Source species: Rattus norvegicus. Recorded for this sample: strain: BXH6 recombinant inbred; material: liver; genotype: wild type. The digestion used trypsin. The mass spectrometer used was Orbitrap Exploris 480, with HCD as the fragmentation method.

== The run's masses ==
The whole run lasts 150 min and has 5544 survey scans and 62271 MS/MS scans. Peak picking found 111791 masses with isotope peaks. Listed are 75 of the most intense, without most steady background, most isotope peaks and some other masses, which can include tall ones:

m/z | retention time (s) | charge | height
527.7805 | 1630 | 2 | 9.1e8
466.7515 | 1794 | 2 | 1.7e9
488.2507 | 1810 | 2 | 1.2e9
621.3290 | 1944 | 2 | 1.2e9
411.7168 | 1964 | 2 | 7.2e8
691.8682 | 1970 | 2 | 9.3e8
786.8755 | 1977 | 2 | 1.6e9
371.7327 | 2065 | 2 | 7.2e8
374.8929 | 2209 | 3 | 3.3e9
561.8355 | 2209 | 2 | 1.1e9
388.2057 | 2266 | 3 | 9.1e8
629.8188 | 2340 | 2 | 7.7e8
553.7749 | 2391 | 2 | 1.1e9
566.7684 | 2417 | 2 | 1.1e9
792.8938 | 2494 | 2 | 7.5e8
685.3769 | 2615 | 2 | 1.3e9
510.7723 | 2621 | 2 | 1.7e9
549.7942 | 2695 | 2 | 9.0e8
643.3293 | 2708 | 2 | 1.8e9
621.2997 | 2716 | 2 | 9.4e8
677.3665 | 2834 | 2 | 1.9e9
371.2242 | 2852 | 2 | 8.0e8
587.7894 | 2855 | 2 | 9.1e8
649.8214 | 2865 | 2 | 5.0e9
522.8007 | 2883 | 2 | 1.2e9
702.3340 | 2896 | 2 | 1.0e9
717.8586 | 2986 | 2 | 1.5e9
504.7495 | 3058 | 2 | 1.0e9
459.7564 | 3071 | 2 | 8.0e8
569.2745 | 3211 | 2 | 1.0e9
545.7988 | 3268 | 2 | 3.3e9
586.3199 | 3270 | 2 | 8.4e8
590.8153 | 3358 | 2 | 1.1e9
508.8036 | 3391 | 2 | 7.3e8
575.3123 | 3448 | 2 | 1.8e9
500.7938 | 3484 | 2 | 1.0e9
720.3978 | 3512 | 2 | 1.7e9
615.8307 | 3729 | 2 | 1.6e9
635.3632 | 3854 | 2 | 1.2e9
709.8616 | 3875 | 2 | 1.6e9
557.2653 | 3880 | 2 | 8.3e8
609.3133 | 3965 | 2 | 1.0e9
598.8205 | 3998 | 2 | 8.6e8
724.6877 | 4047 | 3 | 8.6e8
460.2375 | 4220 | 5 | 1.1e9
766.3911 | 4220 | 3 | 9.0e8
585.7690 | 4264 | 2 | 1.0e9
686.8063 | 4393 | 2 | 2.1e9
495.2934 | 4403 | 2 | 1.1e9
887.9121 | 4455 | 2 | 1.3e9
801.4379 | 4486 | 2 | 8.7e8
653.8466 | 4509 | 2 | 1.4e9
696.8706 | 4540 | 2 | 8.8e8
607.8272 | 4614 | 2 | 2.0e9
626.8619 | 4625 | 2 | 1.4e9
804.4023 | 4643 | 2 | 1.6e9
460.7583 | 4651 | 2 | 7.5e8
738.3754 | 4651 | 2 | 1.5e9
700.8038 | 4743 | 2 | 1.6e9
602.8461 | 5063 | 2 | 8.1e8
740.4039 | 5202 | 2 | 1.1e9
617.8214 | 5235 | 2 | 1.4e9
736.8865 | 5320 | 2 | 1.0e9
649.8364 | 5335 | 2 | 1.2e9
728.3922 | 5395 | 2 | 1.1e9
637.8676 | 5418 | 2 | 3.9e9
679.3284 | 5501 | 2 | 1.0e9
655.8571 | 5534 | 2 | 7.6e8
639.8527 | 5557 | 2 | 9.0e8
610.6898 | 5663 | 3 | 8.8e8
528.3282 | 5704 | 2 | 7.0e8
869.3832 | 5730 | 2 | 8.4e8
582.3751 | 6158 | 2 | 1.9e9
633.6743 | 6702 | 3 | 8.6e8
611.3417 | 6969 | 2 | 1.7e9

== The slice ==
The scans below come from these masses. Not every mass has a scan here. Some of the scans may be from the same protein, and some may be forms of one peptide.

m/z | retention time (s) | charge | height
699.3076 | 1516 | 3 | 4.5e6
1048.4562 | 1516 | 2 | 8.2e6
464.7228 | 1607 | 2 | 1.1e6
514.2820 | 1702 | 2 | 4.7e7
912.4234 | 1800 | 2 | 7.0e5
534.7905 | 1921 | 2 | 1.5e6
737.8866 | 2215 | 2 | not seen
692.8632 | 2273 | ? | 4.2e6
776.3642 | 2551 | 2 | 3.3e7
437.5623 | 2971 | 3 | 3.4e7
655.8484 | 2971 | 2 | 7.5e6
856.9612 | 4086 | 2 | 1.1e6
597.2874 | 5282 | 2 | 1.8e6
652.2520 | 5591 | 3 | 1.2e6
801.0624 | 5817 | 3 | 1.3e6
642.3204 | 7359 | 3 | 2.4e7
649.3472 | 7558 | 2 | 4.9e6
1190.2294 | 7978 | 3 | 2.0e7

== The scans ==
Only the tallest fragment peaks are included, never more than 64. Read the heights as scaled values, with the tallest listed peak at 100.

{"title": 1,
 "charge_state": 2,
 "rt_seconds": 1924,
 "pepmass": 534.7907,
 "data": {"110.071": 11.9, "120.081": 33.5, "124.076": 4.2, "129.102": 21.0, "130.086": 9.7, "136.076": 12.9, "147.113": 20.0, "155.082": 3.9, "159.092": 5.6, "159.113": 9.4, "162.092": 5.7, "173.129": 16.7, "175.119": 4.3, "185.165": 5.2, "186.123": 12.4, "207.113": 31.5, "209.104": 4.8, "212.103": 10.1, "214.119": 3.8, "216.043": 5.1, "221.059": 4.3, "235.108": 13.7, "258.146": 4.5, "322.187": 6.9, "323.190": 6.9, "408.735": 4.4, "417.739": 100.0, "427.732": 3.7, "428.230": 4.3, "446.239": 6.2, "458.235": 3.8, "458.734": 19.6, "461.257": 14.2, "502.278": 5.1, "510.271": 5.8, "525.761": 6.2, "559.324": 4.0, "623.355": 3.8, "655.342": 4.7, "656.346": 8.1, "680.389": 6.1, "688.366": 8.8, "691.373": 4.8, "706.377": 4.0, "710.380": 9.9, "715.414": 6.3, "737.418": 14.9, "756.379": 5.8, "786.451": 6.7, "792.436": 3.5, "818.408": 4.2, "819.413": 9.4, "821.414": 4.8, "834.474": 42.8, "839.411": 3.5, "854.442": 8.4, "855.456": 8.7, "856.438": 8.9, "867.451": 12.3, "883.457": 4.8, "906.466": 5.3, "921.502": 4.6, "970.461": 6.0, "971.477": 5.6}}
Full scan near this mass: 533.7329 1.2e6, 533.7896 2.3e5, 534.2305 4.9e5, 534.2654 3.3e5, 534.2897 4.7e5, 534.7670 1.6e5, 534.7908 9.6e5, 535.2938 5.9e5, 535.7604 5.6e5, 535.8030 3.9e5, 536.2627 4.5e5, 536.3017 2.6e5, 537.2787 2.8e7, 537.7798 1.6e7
Possible sequences:
1) FSPGYKIEK	99%
Protein: UDP-glucuronosyltransferase 2B17 (Ugt2b17, P08542)
What each peak is: 120.081: immonium F; 129.102: y1-H2O; 130.086: y1-NH3; 136.076: immonium Y; 147.113: y1; 155.082: internal PG; 207.113: a2; 235.108: b2; 258.146: y2-H2O; 408.735: y7-H2O(2+); 417.739: y7(2+); 446.239: internal PGYK; 461.257: y8(2+); 559.324: internal PGYKI; 688.366: internal PGYKIE; 737.418: y6; 834.474: y7; 921.502: y8

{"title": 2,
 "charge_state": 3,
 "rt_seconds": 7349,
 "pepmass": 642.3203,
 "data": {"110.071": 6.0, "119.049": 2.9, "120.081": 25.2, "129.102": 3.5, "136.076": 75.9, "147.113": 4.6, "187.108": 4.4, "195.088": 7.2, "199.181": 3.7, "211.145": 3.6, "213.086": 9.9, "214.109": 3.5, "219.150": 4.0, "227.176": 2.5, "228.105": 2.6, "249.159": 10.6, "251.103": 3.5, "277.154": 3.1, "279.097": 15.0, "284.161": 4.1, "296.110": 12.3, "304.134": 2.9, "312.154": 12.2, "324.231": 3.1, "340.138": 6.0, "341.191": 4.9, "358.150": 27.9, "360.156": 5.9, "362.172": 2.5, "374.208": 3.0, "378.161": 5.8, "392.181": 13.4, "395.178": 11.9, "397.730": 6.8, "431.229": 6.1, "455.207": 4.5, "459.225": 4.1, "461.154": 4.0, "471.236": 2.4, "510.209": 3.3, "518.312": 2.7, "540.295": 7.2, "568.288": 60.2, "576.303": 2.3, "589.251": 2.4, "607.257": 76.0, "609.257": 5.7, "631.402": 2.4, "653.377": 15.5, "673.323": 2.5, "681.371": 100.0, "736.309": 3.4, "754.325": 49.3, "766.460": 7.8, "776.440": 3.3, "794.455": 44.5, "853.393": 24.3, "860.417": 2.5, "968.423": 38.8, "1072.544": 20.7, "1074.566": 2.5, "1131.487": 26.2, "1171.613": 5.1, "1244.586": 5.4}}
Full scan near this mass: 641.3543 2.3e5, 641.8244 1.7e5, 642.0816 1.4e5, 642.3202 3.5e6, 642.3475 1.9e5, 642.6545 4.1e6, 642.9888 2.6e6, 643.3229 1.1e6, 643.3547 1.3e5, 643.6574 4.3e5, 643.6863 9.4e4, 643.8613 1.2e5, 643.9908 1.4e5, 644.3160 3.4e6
Possible sequences:
1) HGYPLILYDVFPDVC[Methylthio]K	99%
Protein: 3-hydroxyisobutyrate dehydrogenase, mitochondrial (Hibadh, P29266)
What each peak is: 110.071: immonium H; 120.081: immonium F; 129.102: y1-H2O; 136.076: immonium Y; 147.113: y1; 195.088: b2; 199.181: internal LI-CO; 211.145: internal PL; 213.086: internal PD; 227.176: internal LI; 228.105: b4(2+); 249.159: internal LY-CO; 251.103: internal YD-CO; 277.154: internal LY; 279.097: internal YD; 296.110: y2; 304.134: y5(2+); 312.154: internal PDV; 324.231: internal PLI; 340.138: b3-H2O; 341.191: b6(2+); 358.150: b3; 360.156: internal FPD; 362.172: internal DVF; 374.208: internal YPL; 392.181: internal LYD; 395.178: y3; 397.730: b7(2+); 431.229: internal GYPL; 455.207: b4; 459.225: internal DVFP; 461.154: internal PDVC[Methylthio]; 510.209: y4; 540.295: a5; 568.288: b5; 589.251: y5-H2O; 607.257: y5; 653.377: a6; 681.371: b6; 736.309: y6-H2O; 754.325: y6; 766.460: a7; 776.440: b7-H2O; 794.455: b7; 853.393: y7; 968.423: y8; 1072.544: b9; 1131.487: y9; 1171.613: b10

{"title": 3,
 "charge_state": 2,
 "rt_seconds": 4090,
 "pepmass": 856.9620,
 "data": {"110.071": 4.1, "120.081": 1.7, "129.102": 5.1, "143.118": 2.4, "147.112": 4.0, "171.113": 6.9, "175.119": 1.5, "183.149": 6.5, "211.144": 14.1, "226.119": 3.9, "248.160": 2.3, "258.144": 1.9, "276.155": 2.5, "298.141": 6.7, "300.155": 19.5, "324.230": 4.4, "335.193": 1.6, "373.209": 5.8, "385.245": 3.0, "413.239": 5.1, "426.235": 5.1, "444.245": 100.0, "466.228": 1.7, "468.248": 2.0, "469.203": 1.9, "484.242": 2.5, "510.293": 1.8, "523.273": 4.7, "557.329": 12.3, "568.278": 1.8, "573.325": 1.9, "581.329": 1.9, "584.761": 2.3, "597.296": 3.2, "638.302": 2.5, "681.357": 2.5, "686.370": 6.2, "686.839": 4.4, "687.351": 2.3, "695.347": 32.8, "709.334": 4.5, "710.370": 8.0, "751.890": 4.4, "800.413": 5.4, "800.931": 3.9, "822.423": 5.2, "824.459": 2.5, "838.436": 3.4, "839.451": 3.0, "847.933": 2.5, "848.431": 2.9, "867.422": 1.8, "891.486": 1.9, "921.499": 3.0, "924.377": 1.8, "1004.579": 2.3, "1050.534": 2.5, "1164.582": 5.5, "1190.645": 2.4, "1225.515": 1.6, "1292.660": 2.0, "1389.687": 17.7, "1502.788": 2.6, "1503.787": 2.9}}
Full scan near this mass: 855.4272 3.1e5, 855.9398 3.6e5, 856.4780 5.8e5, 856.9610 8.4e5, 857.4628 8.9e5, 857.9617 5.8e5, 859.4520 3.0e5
Possible sequences:
1) LPLPQNEVIADTSSTK	99%
Protein: Echinoderm microtubule-associated protein-like 4 (Eml4, A0A0G2K2Z0)
What each peak is: 129.102: y1-H2O; 147.112: y1; 183.149: a2; 211.144: b2; 248.160: y2; 300.155: internal IAD; 324.230: b3; 335.193: y3; 413.239: internal EVIA; 469.203: internal PQNE; 523.273: y5; 568.278: internal PQNEV; 638.302: y6; 681.357: internal PQNEVI; 686.839: y13-NH3(2+); 695.347: y13(2+); 709.334: y7; 751.890: y14(2+); 800.413: y15(2+); 822.423: y8; 891.486: b8; 921.499: y9; 1004.579: b9; 1050.534: y10; 1164.582: y11; 1190.645: b11; 1389.687: y13; 1502.788: y14; 1503.787: y14 isotope

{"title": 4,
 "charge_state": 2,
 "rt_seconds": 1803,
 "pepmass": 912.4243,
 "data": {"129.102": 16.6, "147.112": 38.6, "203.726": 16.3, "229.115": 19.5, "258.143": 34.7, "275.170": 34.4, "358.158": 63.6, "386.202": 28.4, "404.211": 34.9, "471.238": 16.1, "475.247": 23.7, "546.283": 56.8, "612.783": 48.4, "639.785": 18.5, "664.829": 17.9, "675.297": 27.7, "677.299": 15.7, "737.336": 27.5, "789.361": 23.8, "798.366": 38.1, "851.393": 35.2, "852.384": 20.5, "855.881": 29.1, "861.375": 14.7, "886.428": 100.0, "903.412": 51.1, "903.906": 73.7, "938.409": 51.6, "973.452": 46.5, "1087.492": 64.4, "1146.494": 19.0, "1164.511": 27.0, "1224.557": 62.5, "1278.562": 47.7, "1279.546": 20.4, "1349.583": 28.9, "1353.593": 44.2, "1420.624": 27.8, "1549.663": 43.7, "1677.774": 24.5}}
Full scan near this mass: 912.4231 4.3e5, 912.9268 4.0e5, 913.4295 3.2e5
Possible sequences:
1) IDEIEHNSPQDAAEQK	99%
Protein: Tumor necrosis factor receptor superfamily member 6 (Fas, Q63199)
What each peak is: 129.102: y1-H2O; 147.112: y1; 229.115: b2; 258.143: y2-NH3; 275.170: y2; 358.158: b3; 386.202: y3-H2O; 404.211: y3; 471.238: b4; 475.247: y4; 546.283: y5; 612.783: y11(2+); 639.785: b11(2+); 675.297: b12(2+); 677.299: y12(2+); 737.336: b6; 789.361: y7; 798.366: y14(2+); 851.393: b7; 855.881: y15(2+); 886.428: y8; 903.412: precursor-H2O(2+); 903.906: precursor-NH3(2+); 938.409: b8; 973.452: y9; 1087.492: y10; 1146.494: b10-NH3; 1224.557: y11; 1278.562: b11; 1349.583: b12; 1353.593: y12; 1420.624: b13; 1549.663: b14

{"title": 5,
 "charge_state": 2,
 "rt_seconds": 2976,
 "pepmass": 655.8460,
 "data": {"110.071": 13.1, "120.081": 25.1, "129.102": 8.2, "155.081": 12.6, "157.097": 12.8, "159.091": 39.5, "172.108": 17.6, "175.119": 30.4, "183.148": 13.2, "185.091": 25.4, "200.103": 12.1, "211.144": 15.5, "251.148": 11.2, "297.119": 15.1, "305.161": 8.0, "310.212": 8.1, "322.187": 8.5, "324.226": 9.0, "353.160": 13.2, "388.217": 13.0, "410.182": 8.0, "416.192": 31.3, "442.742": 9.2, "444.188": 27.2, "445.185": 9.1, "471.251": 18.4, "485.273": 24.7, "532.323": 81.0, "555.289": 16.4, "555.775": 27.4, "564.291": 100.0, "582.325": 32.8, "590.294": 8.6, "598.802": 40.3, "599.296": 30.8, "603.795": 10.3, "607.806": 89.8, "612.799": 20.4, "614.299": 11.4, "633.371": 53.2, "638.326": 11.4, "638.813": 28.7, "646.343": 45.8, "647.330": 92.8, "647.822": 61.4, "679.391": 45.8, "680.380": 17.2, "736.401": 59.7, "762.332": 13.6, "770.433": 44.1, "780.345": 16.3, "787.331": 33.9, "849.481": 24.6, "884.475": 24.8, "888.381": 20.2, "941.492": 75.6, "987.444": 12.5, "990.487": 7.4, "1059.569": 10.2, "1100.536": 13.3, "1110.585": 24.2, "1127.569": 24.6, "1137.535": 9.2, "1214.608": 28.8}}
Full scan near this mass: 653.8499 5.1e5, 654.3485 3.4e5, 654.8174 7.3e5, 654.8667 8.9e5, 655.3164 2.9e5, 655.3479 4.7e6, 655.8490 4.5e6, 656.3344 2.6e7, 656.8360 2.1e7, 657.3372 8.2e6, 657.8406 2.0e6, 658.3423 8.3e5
Possible sequences:
1) LPLVTPHTQC[Methylthio]R	90%
Protein: 26S proteasome regulatory subunit 4 (Psmc1, P62193)
What each peak is: 110.071: immonium H; 175.119: y1; 183.148: a2; 211.144: b2; 324.226: b3; 485.273: b9-H2O(2+); 590.294: y10-H2O(2+); 599.296: y10(2+); 647.330: precursor-NH3(2+); 787.331: y6; 888.381: y7; 987.444: y8; 1100.536: y9
Probable second peptide in the scan: QAGGFLGPPPPSGK/2 at m/z 655.35, with 200.103: b2; 388.217: y4; 582.325: y6; 736.401: y8; 849.481: y9; 1110.585: y12

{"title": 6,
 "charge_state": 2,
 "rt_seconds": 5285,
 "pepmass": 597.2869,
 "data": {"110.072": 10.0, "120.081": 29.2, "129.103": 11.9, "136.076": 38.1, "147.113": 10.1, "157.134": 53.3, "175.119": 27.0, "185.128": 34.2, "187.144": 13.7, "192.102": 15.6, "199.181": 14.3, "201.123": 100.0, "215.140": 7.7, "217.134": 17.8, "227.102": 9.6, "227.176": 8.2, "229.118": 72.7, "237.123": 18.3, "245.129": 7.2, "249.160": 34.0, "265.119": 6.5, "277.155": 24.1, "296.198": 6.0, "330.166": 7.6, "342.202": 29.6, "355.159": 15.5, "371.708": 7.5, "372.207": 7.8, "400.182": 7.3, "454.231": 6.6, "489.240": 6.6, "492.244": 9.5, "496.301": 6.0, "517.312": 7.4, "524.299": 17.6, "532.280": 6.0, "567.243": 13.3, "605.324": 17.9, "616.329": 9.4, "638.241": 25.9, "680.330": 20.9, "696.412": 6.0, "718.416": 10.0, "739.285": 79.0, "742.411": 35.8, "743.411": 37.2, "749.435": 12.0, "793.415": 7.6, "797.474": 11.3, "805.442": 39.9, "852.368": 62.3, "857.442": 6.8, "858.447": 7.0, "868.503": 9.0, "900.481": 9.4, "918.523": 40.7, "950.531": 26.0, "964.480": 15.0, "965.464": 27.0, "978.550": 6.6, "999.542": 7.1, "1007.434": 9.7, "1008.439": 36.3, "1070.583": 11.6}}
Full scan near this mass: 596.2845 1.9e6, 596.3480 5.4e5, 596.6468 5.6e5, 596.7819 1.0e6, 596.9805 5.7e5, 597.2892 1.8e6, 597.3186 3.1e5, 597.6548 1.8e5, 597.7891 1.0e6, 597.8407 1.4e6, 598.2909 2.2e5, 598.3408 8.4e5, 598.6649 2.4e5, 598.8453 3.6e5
Possible sequences:
1) DLLLTC[Methylthio]AQDR	99%
Protein: Echinoderm microtubule-associated protein-like 4 (Eml4, A0A0G2K2Z0)
What each peak is: 175.119: y1; 201.123: a2; 229.118: b2; 342.202: b3; 489.240: y4; 638.241: y5; 739.285: y6; 852.368: y7; 965.464: y8
Probable second peptide in the scan: LYLSLLTESR/2 at m/z 597.84, with 277.155: b2; 492.244: y4; 605.324: y5; 805.442: y7; 918.523: y8

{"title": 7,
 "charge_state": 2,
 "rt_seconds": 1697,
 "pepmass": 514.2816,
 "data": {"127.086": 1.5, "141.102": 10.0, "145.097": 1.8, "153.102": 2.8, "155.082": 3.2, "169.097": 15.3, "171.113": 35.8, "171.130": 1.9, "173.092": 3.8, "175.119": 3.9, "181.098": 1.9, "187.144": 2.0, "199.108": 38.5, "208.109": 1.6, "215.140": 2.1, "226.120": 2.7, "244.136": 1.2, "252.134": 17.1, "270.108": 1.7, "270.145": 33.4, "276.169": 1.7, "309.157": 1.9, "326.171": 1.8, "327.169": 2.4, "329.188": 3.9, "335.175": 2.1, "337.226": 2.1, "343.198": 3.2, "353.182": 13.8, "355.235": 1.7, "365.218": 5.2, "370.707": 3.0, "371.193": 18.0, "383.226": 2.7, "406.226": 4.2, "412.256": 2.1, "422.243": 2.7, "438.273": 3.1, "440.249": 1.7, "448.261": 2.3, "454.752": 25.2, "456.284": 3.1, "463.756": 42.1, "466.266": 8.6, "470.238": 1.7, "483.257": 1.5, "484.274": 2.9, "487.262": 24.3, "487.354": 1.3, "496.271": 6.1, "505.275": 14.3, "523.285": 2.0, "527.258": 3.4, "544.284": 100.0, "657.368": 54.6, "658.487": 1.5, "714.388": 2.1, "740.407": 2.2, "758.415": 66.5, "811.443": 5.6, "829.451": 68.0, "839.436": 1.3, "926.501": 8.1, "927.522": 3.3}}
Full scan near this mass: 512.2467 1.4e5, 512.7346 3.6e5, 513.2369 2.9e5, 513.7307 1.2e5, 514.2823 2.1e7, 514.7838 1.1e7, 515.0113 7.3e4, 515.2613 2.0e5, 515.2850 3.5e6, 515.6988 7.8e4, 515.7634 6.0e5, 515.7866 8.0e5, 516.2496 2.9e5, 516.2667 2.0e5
Possible sequences:
1) TPATLGPNTR	99%
Protein: UDP-glucuronosyltransferase 2B17 (Ugt2b17, P08542) (or a close relative)
What each peak is: 127.086: internal GP-CO; 141.102: internal PA-CO; 145.097: internal AT-CO; 155.082: internal GP; 169.097: internal PA; 171.113: a2; 173.092: internal AT; 175.119: y1; 181.098: b2-H2O; 187.144: internal TL-CO; 199.108: b2; 215.140: internal TL; 252.134: b3-H2O; 270.145: b3; 276.169: y2; 329.188: y6(2+); 343.198: a4; 353.182: b4-H2O; 370.707: y7-H2O(2+); 371.193: b4; 383.226: internal PATL; 406.226: y8-H2O(2+); 440.249: internal PATLG; 454.752: y9-H2O(2+); 456.284: a5; 463.756: y9(2+); 466.266: b5-H2O; 470.238: y4-NH3; 484.274: b5; 487.262: y4; 505.275: precursor-H2O(2+); 523.285: b6-H2O; 527.258: y5-NH3; 544.284: y5; 657.368: y6; 740.407: y7-H2O; 758.415: y7; 811.443: y8-H2O; 829.451: y8; 926.501: y9

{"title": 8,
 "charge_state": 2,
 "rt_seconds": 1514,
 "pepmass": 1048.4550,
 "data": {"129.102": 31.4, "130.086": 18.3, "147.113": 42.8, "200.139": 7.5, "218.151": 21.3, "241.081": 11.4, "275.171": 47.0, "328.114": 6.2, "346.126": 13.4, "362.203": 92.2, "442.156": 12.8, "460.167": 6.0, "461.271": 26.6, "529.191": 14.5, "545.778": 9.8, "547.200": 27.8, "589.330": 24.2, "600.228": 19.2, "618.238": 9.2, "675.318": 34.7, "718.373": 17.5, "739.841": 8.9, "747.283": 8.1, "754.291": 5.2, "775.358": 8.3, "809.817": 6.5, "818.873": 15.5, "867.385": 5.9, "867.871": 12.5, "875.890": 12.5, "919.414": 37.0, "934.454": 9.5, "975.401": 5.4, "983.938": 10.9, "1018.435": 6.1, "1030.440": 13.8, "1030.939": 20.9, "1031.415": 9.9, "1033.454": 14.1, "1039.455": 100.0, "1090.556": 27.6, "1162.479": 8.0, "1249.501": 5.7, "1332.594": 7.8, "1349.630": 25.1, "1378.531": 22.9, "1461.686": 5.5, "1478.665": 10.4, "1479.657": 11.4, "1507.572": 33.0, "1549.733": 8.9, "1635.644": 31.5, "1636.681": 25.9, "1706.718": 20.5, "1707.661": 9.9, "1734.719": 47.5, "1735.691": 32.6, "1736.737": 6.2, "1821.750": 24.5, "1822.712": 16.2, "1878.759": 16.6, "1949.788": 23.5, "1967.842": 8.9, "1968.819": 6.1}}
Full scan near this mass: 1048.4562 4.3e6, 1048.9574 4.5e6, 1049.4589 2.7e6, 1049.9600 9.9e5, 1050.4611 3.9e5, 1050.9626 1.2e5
Possible sequences:
1) [Acetyl]-SESNSAEGSDRSEEQVSGAK	99%
Protein: 2-hydroxyacyl-CoA lyase 1 (Hacl1, Q8CHM7)
What each peak is: 129.102: y1-H2O; 130.086: y1-NH3; 147.113: y1; 200.139: y2-H2O; 218.151: y2; 241.081: b2-H2O; 275.171: y3; 328.114: b3-H2O; 346.126: b3; 362.203: y4; 442.156: b4-H2O; 460.167: b4; 461.271: y5; 529.191: b5-H2O; 545.778: y10(2+); 547.200: b5; 589.330: y6; 600.228: b6-H2O; 618.238: b6; 675.318: y13(2+); 718.373: y7; 739.841: y14(2+); 747.283: b7; 754.291: b14(2+); 775.358: y15(2+); 809.817: b15-NH3(2+); 818.873: y16(2+); 867.385: y17-NH3(2+); 875.890: y17(2+); 919.414: y18(2+); 934.454: y9; 975.401: b19(2+); 983.938: y19(2+); 1039.455: precursor-H2O(2+); 1090.556: y10; 1249.501: b12; 1332.594: y13-NH3; 1349.630: y13; 1378.531: b13; 1478.665: y14; 1479.657: y14 isotope; 1507.572: b14; 1635.644: b15; 1706.718: a16; 1734.719: b16; 1821.750: b17; 1878.759: b18; 1949.788: b19

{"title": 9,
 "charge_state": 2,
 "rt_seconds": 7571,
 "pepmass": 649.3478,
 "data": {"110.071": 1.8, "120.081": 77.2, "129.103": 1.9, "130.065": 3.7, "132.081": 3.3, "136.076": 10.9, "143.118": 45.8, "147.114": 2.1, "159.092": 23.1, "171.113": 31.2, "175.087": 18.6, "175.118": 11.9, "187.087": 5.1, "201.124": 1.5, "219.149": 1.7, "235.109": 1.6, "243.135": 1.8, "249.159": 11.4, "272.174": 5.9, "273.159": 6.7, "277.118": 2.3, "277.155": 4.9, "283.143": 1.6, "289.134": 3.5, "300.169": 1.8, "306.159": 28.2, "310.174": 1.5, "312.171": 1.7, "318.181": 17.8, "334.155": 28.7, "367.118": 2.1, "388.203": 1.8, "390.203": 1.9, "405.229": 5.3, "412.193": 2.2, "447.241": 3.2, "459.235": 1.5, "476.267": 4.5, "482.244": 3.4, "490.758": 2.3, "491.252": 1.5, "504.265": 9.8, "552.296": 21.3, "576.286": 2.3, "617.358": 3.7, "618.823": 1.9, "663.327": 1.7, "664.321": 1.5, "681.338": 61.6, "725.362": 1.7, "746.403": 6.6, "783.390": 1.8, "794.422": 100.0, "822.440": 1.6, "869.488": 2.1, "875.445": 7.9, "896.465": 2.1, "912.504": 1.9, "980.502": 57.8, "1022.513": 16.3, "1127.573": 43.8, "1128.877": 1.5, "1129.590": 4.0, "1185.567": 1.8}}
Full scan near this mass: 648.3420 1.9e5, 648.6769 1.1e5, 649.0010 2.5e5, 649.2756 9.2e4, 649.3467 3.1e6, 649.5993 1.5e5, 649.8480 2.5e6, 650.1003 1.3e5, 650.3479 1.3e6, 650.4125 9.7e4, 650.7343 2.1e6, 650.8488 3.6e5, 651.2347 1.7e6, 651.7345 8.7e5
Possible sequences:
1) AVFWIEFVMR	99%
Protein: UDP-glucuronosyltransferase 2B17 (Ugt2b17, P08542) (or a close relative)
What each peak is: 120.081: immonium F; 143.118: a2; 159.092: immonium W; 171.113: b2; 175.118: y1; 243.135: internal IE; 277.118: internal EF; 289.134: y2-NH3; 300.169: b3-H2O; 306.159: y2; 318.181: b3; 334.155: internal FW; 388.203: y3-NH3; 390.203: internal IEF; 405.229: y3; 447.241: internal FWI; 476.267: a4; 482.244: y7-NH3(2+); 490.758: y7(2+); 504.265: b4; 552.296: y4; 576.286: internal FWIE; 663.327: y5-H2O; 681.338: y5; 794.422: y6; 875.445: b7-H2O; 980.502: y7; 1127.573: y8

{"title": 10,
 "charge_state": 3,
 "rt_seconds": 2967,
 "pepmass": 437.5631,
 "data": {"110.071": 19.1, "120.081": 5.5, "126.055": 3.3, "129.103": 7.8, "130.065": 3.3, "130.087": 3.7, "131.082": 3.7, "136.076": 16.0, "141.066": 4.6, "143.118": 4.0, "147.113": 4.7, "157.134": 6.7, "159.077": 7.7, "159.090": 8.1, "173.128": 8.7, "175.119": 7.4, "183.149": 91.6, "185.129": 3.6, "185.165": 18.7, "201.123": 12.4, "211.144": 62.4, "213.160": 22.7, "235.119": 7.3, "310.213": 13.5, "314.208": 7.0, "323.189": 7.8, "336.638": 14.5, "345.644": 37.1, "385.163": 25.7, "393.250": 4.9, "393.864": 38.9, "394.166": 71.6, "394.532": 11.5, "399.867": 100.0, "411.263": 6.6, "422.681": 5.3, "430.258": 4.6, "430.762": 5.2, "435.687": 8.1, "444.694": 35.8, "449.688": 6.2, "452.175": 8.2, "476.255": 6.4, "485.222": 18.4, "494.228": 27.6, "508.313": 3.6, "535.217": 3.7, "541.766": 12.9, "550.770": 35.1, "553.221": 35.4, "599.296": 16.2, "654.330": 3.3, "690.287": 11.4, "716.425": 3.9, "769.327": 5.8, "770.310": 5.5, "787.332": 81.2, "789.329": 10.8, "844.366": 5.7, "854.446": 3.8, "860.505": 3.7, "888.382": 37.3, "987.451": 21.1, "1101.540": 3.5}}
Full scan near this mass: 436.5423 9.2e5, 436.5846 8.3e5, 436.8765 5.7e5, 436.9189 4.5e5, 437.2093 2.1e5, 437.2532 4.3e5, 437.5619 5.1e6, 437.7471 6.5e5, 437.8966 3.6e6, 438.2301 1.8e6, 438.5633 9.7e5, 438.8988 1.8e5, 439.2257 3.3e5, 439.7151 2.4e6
The same neutral mass as scan 5, at another charge and at about the same time. Shared peaks include scan 5's b2, y1, y6, y7, y8 and y10(2+).
Possible sequences:
1) LPLVTPHTQC[Methylthio]R	99%
Protein: 26S proteasome regulatory subunit 4 (Psmc1, P62193)
What each peak is: 110.071: immonium H; 173.128: internal VT-CO; 175.119: y1; 183.149: a2; 185.165: internal LV-CO; 201.123: internal VT; 211.144: b2; 213.160: internal LV; 235.119: internal PH; 310.213: internal PLV; 314.208: internal LVT; 336.638: y5-H2O(2+); 345.644: y5(2+); 385.163: y6-H2O(2+); 394.166: y6(2+); 399.867: y10(3+); 411.263: internal PLVT; 430.258: b8(2+); 435.687: y7-H2O(2+); 444.694: y7(2+); 452.175: y3; 485.222: y8-H2O(2+); 494.228: y8(2+); 508.313: internal PLVTP; 541.766: y9-H2O(2+); 550.770: y9(2+); 553.221: y4; 599.296: y10(2+); 690.287: y5; 769.327: y6-H2O; 770.310: y6-NH3; 787.332: y6; 888.382: y7; 987.451: y8

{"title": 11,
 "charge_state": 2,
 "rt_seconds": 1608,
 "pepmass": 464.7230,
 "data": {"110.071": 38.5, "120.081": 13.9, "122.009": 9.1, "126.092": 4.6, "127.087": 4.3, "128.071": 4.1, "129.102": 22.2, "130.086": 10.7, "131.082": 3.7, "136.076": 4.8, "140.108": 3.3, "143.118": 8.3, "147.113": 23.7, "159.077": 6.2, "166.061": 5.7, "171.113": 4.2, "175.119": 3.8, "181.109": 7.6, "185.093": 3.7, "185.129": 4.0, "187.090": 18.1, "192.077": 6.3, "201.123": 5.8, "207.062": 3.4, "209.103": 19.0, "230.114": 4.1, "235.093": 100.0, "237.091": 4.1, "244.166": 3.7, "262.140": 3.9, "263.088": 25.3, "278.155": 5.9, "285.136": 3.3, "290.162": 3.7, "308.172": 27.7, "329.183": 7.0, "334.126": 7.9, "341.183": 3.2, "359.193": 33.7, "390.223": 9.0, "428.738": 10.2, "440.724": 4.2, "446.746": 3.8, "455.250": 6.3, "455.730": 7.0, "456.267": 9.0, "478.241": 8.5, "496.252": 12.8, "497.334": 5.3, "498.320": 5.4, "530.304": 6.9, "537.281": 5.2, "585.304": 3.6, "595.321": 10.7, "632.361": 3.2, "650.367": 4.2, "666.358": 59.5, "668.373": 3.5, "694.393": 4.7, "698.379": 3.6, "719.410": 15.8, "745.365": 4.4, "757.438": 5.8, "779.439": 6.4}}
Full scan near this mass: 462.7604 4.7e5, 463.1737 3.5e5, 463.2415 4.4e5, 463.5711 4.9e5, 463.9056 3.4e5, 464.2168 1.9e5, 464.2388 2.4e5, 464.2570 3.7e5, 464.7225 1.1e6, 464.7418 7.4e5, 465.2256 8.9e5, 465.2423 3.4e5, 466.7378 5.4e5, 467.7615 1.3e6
Possible sequences:
1) C[Methylthio]LAVHPDK	99%
Protein: Echinoderm microtubule-associated protein-like 4 (Eml4, A0A0G2K2Z0)
What each peak is: 110.071: immonium H; 122.009: a1; 129.102: y1-H2O; 130.086: y1-NH3; 143.118: internal AV-CO; 147.113: y1; 171.113: internal AV; 185.129: internal LA; 235.093: a2; 262.140: y2; 263.088: b2; 308.172: internal AVH; 334.126: b3; 341.183: y3-H2O; 359.193: y3; 390.223: y7(2+); 478.241: y4-H2O; 496.252: y4; 595.321: y5; 666.358: y6; 779.439: y7

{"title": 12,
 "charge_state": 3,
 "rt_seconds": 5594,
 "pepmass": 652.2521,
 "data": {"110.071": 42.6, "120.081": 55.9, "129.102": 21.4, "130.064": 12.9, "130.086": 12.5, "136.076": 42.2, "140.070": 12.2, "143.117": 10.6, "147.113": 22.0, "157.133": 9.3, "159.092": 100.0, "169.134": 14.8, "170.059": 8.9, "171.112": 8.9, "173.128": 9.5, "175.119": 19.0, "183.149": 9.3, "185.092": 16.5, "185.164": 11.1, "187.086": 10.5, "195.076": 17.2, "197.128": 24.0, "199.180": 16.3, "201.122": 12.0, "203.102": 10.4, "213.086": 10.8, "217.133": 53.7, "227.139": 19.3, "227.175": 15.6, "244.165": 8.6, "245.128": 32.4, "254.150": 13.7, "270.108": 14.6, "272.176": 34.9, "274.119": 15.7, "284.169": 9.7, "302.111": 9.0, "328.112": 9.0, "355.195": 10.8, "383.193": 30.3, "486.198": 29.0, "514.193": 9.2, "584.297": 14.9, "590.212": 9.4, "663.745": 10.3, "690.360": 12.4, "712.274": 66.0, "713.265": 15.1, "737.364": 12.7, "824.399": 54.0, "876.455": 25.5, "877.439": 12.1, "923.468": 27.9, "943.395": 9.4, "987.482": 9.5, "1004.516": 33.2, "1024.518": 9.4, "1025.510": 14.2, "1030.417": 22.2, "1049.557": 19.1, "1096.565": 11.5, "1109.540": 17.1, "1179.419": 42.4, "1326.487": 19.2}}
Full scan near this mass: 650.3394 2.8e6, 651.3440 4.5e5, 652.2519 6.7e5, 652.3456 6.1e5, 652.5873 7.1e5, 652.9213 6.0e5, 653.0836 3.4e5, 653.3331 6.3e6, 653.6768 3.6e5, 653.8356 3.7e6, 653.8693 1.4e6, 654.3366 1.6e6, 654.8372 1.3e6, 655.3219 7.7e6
Possible sequences:
1) ETDWPFC[Methylthio]SDEDWNHK	99%
Protein: Fibrinogen alpha chain (Fga, P06399)
What each peak is: 110.071: immonium H; 120.081: immonium F; 129.102: y1-H2O; 130.086: y1-NH3; 147.113: y1; 159.092: immonium W; 203.102: a2; 213.086: b2-H2O; 284.169: y2; 328.112: b3-H2O; 514.193: b4-H2O; 584.297: y4; 590.212: y9(2+); 663.745: y10(2+); 712.274: y11(2+); 943.395: y7; 1030.417: y8; 1179.419: y9; 1326.487: y10

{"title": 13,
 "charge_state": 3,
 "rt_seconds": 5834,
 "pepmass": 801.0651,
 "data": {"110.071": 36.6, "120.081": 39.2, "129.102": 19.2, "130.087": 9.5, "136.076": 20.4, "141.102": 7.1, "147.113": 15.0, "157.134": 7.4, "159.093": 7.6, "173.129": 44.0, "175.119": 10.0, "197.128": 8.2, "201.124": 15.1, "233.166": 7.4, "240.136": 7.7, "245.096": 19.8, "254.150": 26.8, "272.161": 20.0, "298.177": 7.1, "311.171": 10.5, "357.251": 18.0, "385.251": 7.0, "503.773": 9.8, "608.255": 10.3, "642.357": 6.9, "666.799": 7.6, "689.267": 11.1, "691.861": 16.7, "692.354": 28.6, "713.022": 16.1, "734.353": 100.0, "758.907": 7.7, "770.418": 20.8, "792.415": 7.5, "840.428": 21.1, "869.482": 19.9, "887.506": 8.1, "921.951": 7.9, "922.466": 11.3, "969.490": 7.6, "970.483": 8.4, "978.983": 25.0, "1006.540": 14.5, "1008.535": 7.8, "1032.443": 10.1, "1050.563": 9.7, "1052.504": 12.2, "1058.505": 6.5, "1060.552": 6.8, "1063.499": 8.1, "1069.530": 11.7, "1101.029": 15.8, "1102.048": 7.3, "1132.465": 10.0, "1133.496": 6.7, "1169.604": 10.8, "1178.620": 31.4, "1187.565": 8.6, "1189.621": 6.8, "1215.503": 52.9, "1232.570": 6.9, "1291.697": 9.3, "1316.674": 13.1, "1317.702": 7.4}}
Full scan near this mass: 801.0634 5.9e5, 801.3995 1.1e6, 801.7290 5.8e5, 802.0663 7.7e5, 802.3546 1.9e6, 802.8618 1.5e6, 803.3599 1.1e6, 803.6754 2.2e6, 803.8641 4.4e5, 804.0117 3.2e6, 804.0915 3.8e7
Possible sequences:
1) SLPM[Oxidation]NYYTVFYHVQEQLPR	99%
Protein: 2-hydroxyacyl-CoA lyase 1 (Hacl1, Q8CHM7)
What each peak is: 110.071: immonium H; 120.081: immonium F; 136.076: immonium Y; 173.129: a2; 175.119: y1; 201.124: b2; 298.177: b3; 385.251: y3; 503.773: y8(2+); 642.357: y5; 734.353: y17(3+); 758.907: y12(2+); 770.418: y6; 840.428: y13(2+); 869.482: y7; 921.951: y14(2+); 970.483: y15-NH3(2+); 978.983: y15(2+); 1006.540: y8; 1052.504: y16(2+); 1101.029: y17(2+); 1169.604: y9; 1232.570: b10; 1316.674: y10

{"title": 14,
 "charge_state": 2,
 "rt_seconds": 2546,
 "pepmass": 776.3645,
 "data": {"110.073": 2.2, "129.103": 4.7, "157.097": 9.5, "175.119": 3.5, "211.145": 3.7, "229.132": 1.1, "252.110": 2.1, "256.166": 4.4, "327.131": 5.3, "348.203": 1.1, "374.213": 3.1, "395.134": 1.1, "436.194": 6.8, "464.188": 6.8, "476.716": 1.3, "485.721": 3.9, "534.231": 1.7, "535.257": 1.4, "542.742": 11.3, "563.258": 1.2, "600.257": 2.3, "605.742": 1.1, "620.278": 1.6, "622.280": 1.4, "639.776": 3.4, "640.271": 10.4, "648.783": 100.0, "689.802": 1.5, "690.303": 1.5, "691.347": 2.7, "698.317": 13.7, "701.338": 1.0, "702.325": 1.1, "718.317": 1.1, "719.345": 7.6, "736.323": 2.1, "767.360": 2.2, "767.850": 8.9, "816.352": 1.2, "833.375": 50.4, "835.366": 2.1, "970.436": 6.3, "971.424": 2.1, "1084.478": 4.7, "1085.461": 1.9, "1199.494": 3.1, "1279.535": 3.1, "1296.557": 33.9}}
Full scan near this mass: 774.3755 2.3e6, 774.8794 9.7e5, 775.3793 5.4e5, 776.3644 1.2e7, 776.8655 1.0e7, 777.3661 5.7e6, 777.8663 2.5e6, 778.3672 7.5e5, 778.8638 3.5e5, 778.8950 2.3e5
Possible sequences:
1) GVVPDNHPNC[Methylthio]VGAAR	99%
Protein: 2-hydroxyacyl-CoA lyase 1 (Hacl1, Q8CHM7)
What each peak is: 110.073: immonium H; 129.103: a2; 157.097: b2; 175.119: y1; 229.132: y2-NH3; 252.110: internal NH; 256.166: b3; 327.131: internal PDN; 374.213: y4; 464.188: internal PDNH; 485.721: y9(2+); 534.231: y10-NH3(2+); 542.742: y10(2+); 600.257: y11(2+); 622.280: y6; 639.776: y12-H2O(2+); 640.271: y12-NH3(2+); 648.783: y12(2+); 689.802: y13-NH3(2+); 690.303: y13-NH3(2+) isotope; 698.317: y13(2+); 701.338: b7-H2O; 702.325: b7-NH3; 719.345: b7; 736.323: y7; 767.360: precursor-H2O(2+); 767.850: precursor-NH3(2+); 816.352: y8-NH3; 833.375: y8; 970.436: y9; 1084.478: y10; 1199.494: y11; 1279.535: y12-NH3; 1296.557: y12

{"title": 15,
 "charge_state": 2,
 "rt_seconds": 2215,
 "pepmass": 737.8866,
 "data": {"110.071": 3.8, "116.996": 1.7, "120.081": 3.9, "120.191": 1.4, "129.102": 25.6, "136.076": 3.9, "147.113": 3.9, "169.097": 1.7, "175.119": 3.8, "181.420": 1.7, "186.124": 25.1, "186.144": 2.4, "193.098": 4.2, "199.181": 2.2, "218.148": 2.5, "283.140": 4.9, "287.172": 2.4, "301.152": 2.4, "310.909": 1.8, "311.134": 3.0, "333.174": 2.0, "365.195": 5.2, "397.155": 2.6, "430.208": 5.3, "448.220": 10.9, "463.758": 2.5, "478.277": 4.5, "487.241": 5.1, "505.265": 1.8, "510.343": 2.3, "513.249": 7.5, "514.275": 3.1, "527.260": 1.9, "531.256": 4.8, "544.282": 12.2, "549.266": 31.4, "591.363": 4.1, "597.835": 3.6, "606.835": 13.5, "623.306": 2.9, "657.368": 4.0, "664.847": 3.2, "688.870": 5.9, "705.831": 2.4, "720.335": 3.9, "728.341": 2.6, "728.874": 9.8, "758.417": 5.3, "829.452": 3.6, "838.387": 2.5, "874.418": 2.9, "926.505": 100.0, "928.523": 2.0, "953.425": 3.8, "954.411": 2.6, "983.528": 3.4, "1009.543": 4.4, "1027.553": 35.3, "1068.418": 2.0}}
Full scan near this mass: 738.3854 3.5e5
Against scan 7, the neutral mass is about 447.21 Da heavier. Shared peaks include scan 7's y1, y5, y6, y7, y8, y9 and y9(2+).
Possible sequences:
1) FDGKTPATLGPNTR	99%
Protein: UDP-glucuronosyltransferase 2B17 (Ugt2b17, P08542) (or a close relative)
What each peak is: 120.081: immonium F; 169.097: internal PA; 175.119: y1; 186.124: internal GK; 287.172: internal GKT; 301.152: internal DGK; 430.208: b4-H2O; 448.220: b4; 463.758: y9(2+); 514.275: y10(2+); 527.260: y5-NH3; 531.256: b5-H2O; 544.282: y5; 549.266: b5; 597.835: y12-H2O(2+); 606.835: y12(2+); 657.368: y6; 728.874: precursor-H2O(2+); 758.417: y7; 829.452: y8; 926.505: y9; 1009.543: y10-H2O; 1027.553: y10

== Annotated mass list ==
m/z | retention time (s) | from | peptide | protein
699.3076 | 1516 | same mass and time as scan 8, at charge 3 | [Acetyl]-SESNSAEGSDRSEEQVSGAK | Hacl1
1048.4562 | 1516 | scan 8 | [Acetyl]-SESNSAEGSDRSEEQVSGAK | Hacl1
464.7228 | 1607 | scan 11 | C[Methylthio]LAVHPDK | Eml4
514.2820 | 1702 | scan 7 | TPATLGPNTR | Ugt2b17 (or a close relative)
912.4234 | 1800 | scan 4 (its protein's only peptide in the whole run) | IDEIEHNSPQDAAEQK | Fas (rests on one peptide)
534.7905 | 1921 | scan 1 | FSPGYKIEK | Ugt2b17
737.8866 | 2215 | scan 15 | FDGKTPATLGPNTR | Ugt2b17 (or a close relative)
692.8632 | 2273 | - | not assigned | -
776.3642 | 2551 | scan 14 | GVVPDNHPNC[Methylthio]VGAAR | Hacl1
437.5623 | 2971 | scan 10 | LPLVTPHTQC[Methylthio]R | Psmc1
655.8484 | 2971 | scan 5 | LPLVTPHTQC[Methylthio]R | Psmc1
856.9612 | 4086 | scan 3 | LPLPQNEVIADTSSTK | Eml4
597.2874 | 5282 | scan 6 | DLLLTC[Methylthio]AQDR | Eml4
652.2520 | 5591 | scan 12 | ETDWPFC[Methylthio]SDEDWNHK | Fga
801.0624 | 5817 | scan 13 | SLPM[Oxidation]NYYTVFYHVQEQLPR | Hacl1
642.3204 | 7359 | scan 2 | HGYPLILYDVFPDVC[Methylthio]K | Hibadh
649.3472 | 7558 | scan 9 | AVFWIEFVMR | Ugt2b17 (or a close relative)
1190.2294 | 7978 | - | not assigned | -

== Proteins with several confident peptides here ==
- Scans 1, 7, 9 and 15: 4 peptides of UDP-glucuronosyltransferase 2B17 (Ugt2b17, P08542). These scans cover residues 175-183, 340-353 and 461-470 of its 530 residues. 3 of the peptides could also come from a close relative.
- Scans 3, 6 and 11: 3 peptides of Echinoderm microtubule-associated protein-like 4 (Eml4, A0A0G2K2Z0). These scans cover residues 325-332, 616-625 and 879-894 of its 979 residues.
- Scans 8, 13 and 14: 3 peptides of 2-hydroxyacyl-CoA lyase 1 (Hacl1, Q8CHM7). These scans cover residues 2-21, 255-269 and 375-393 of its 581 residues.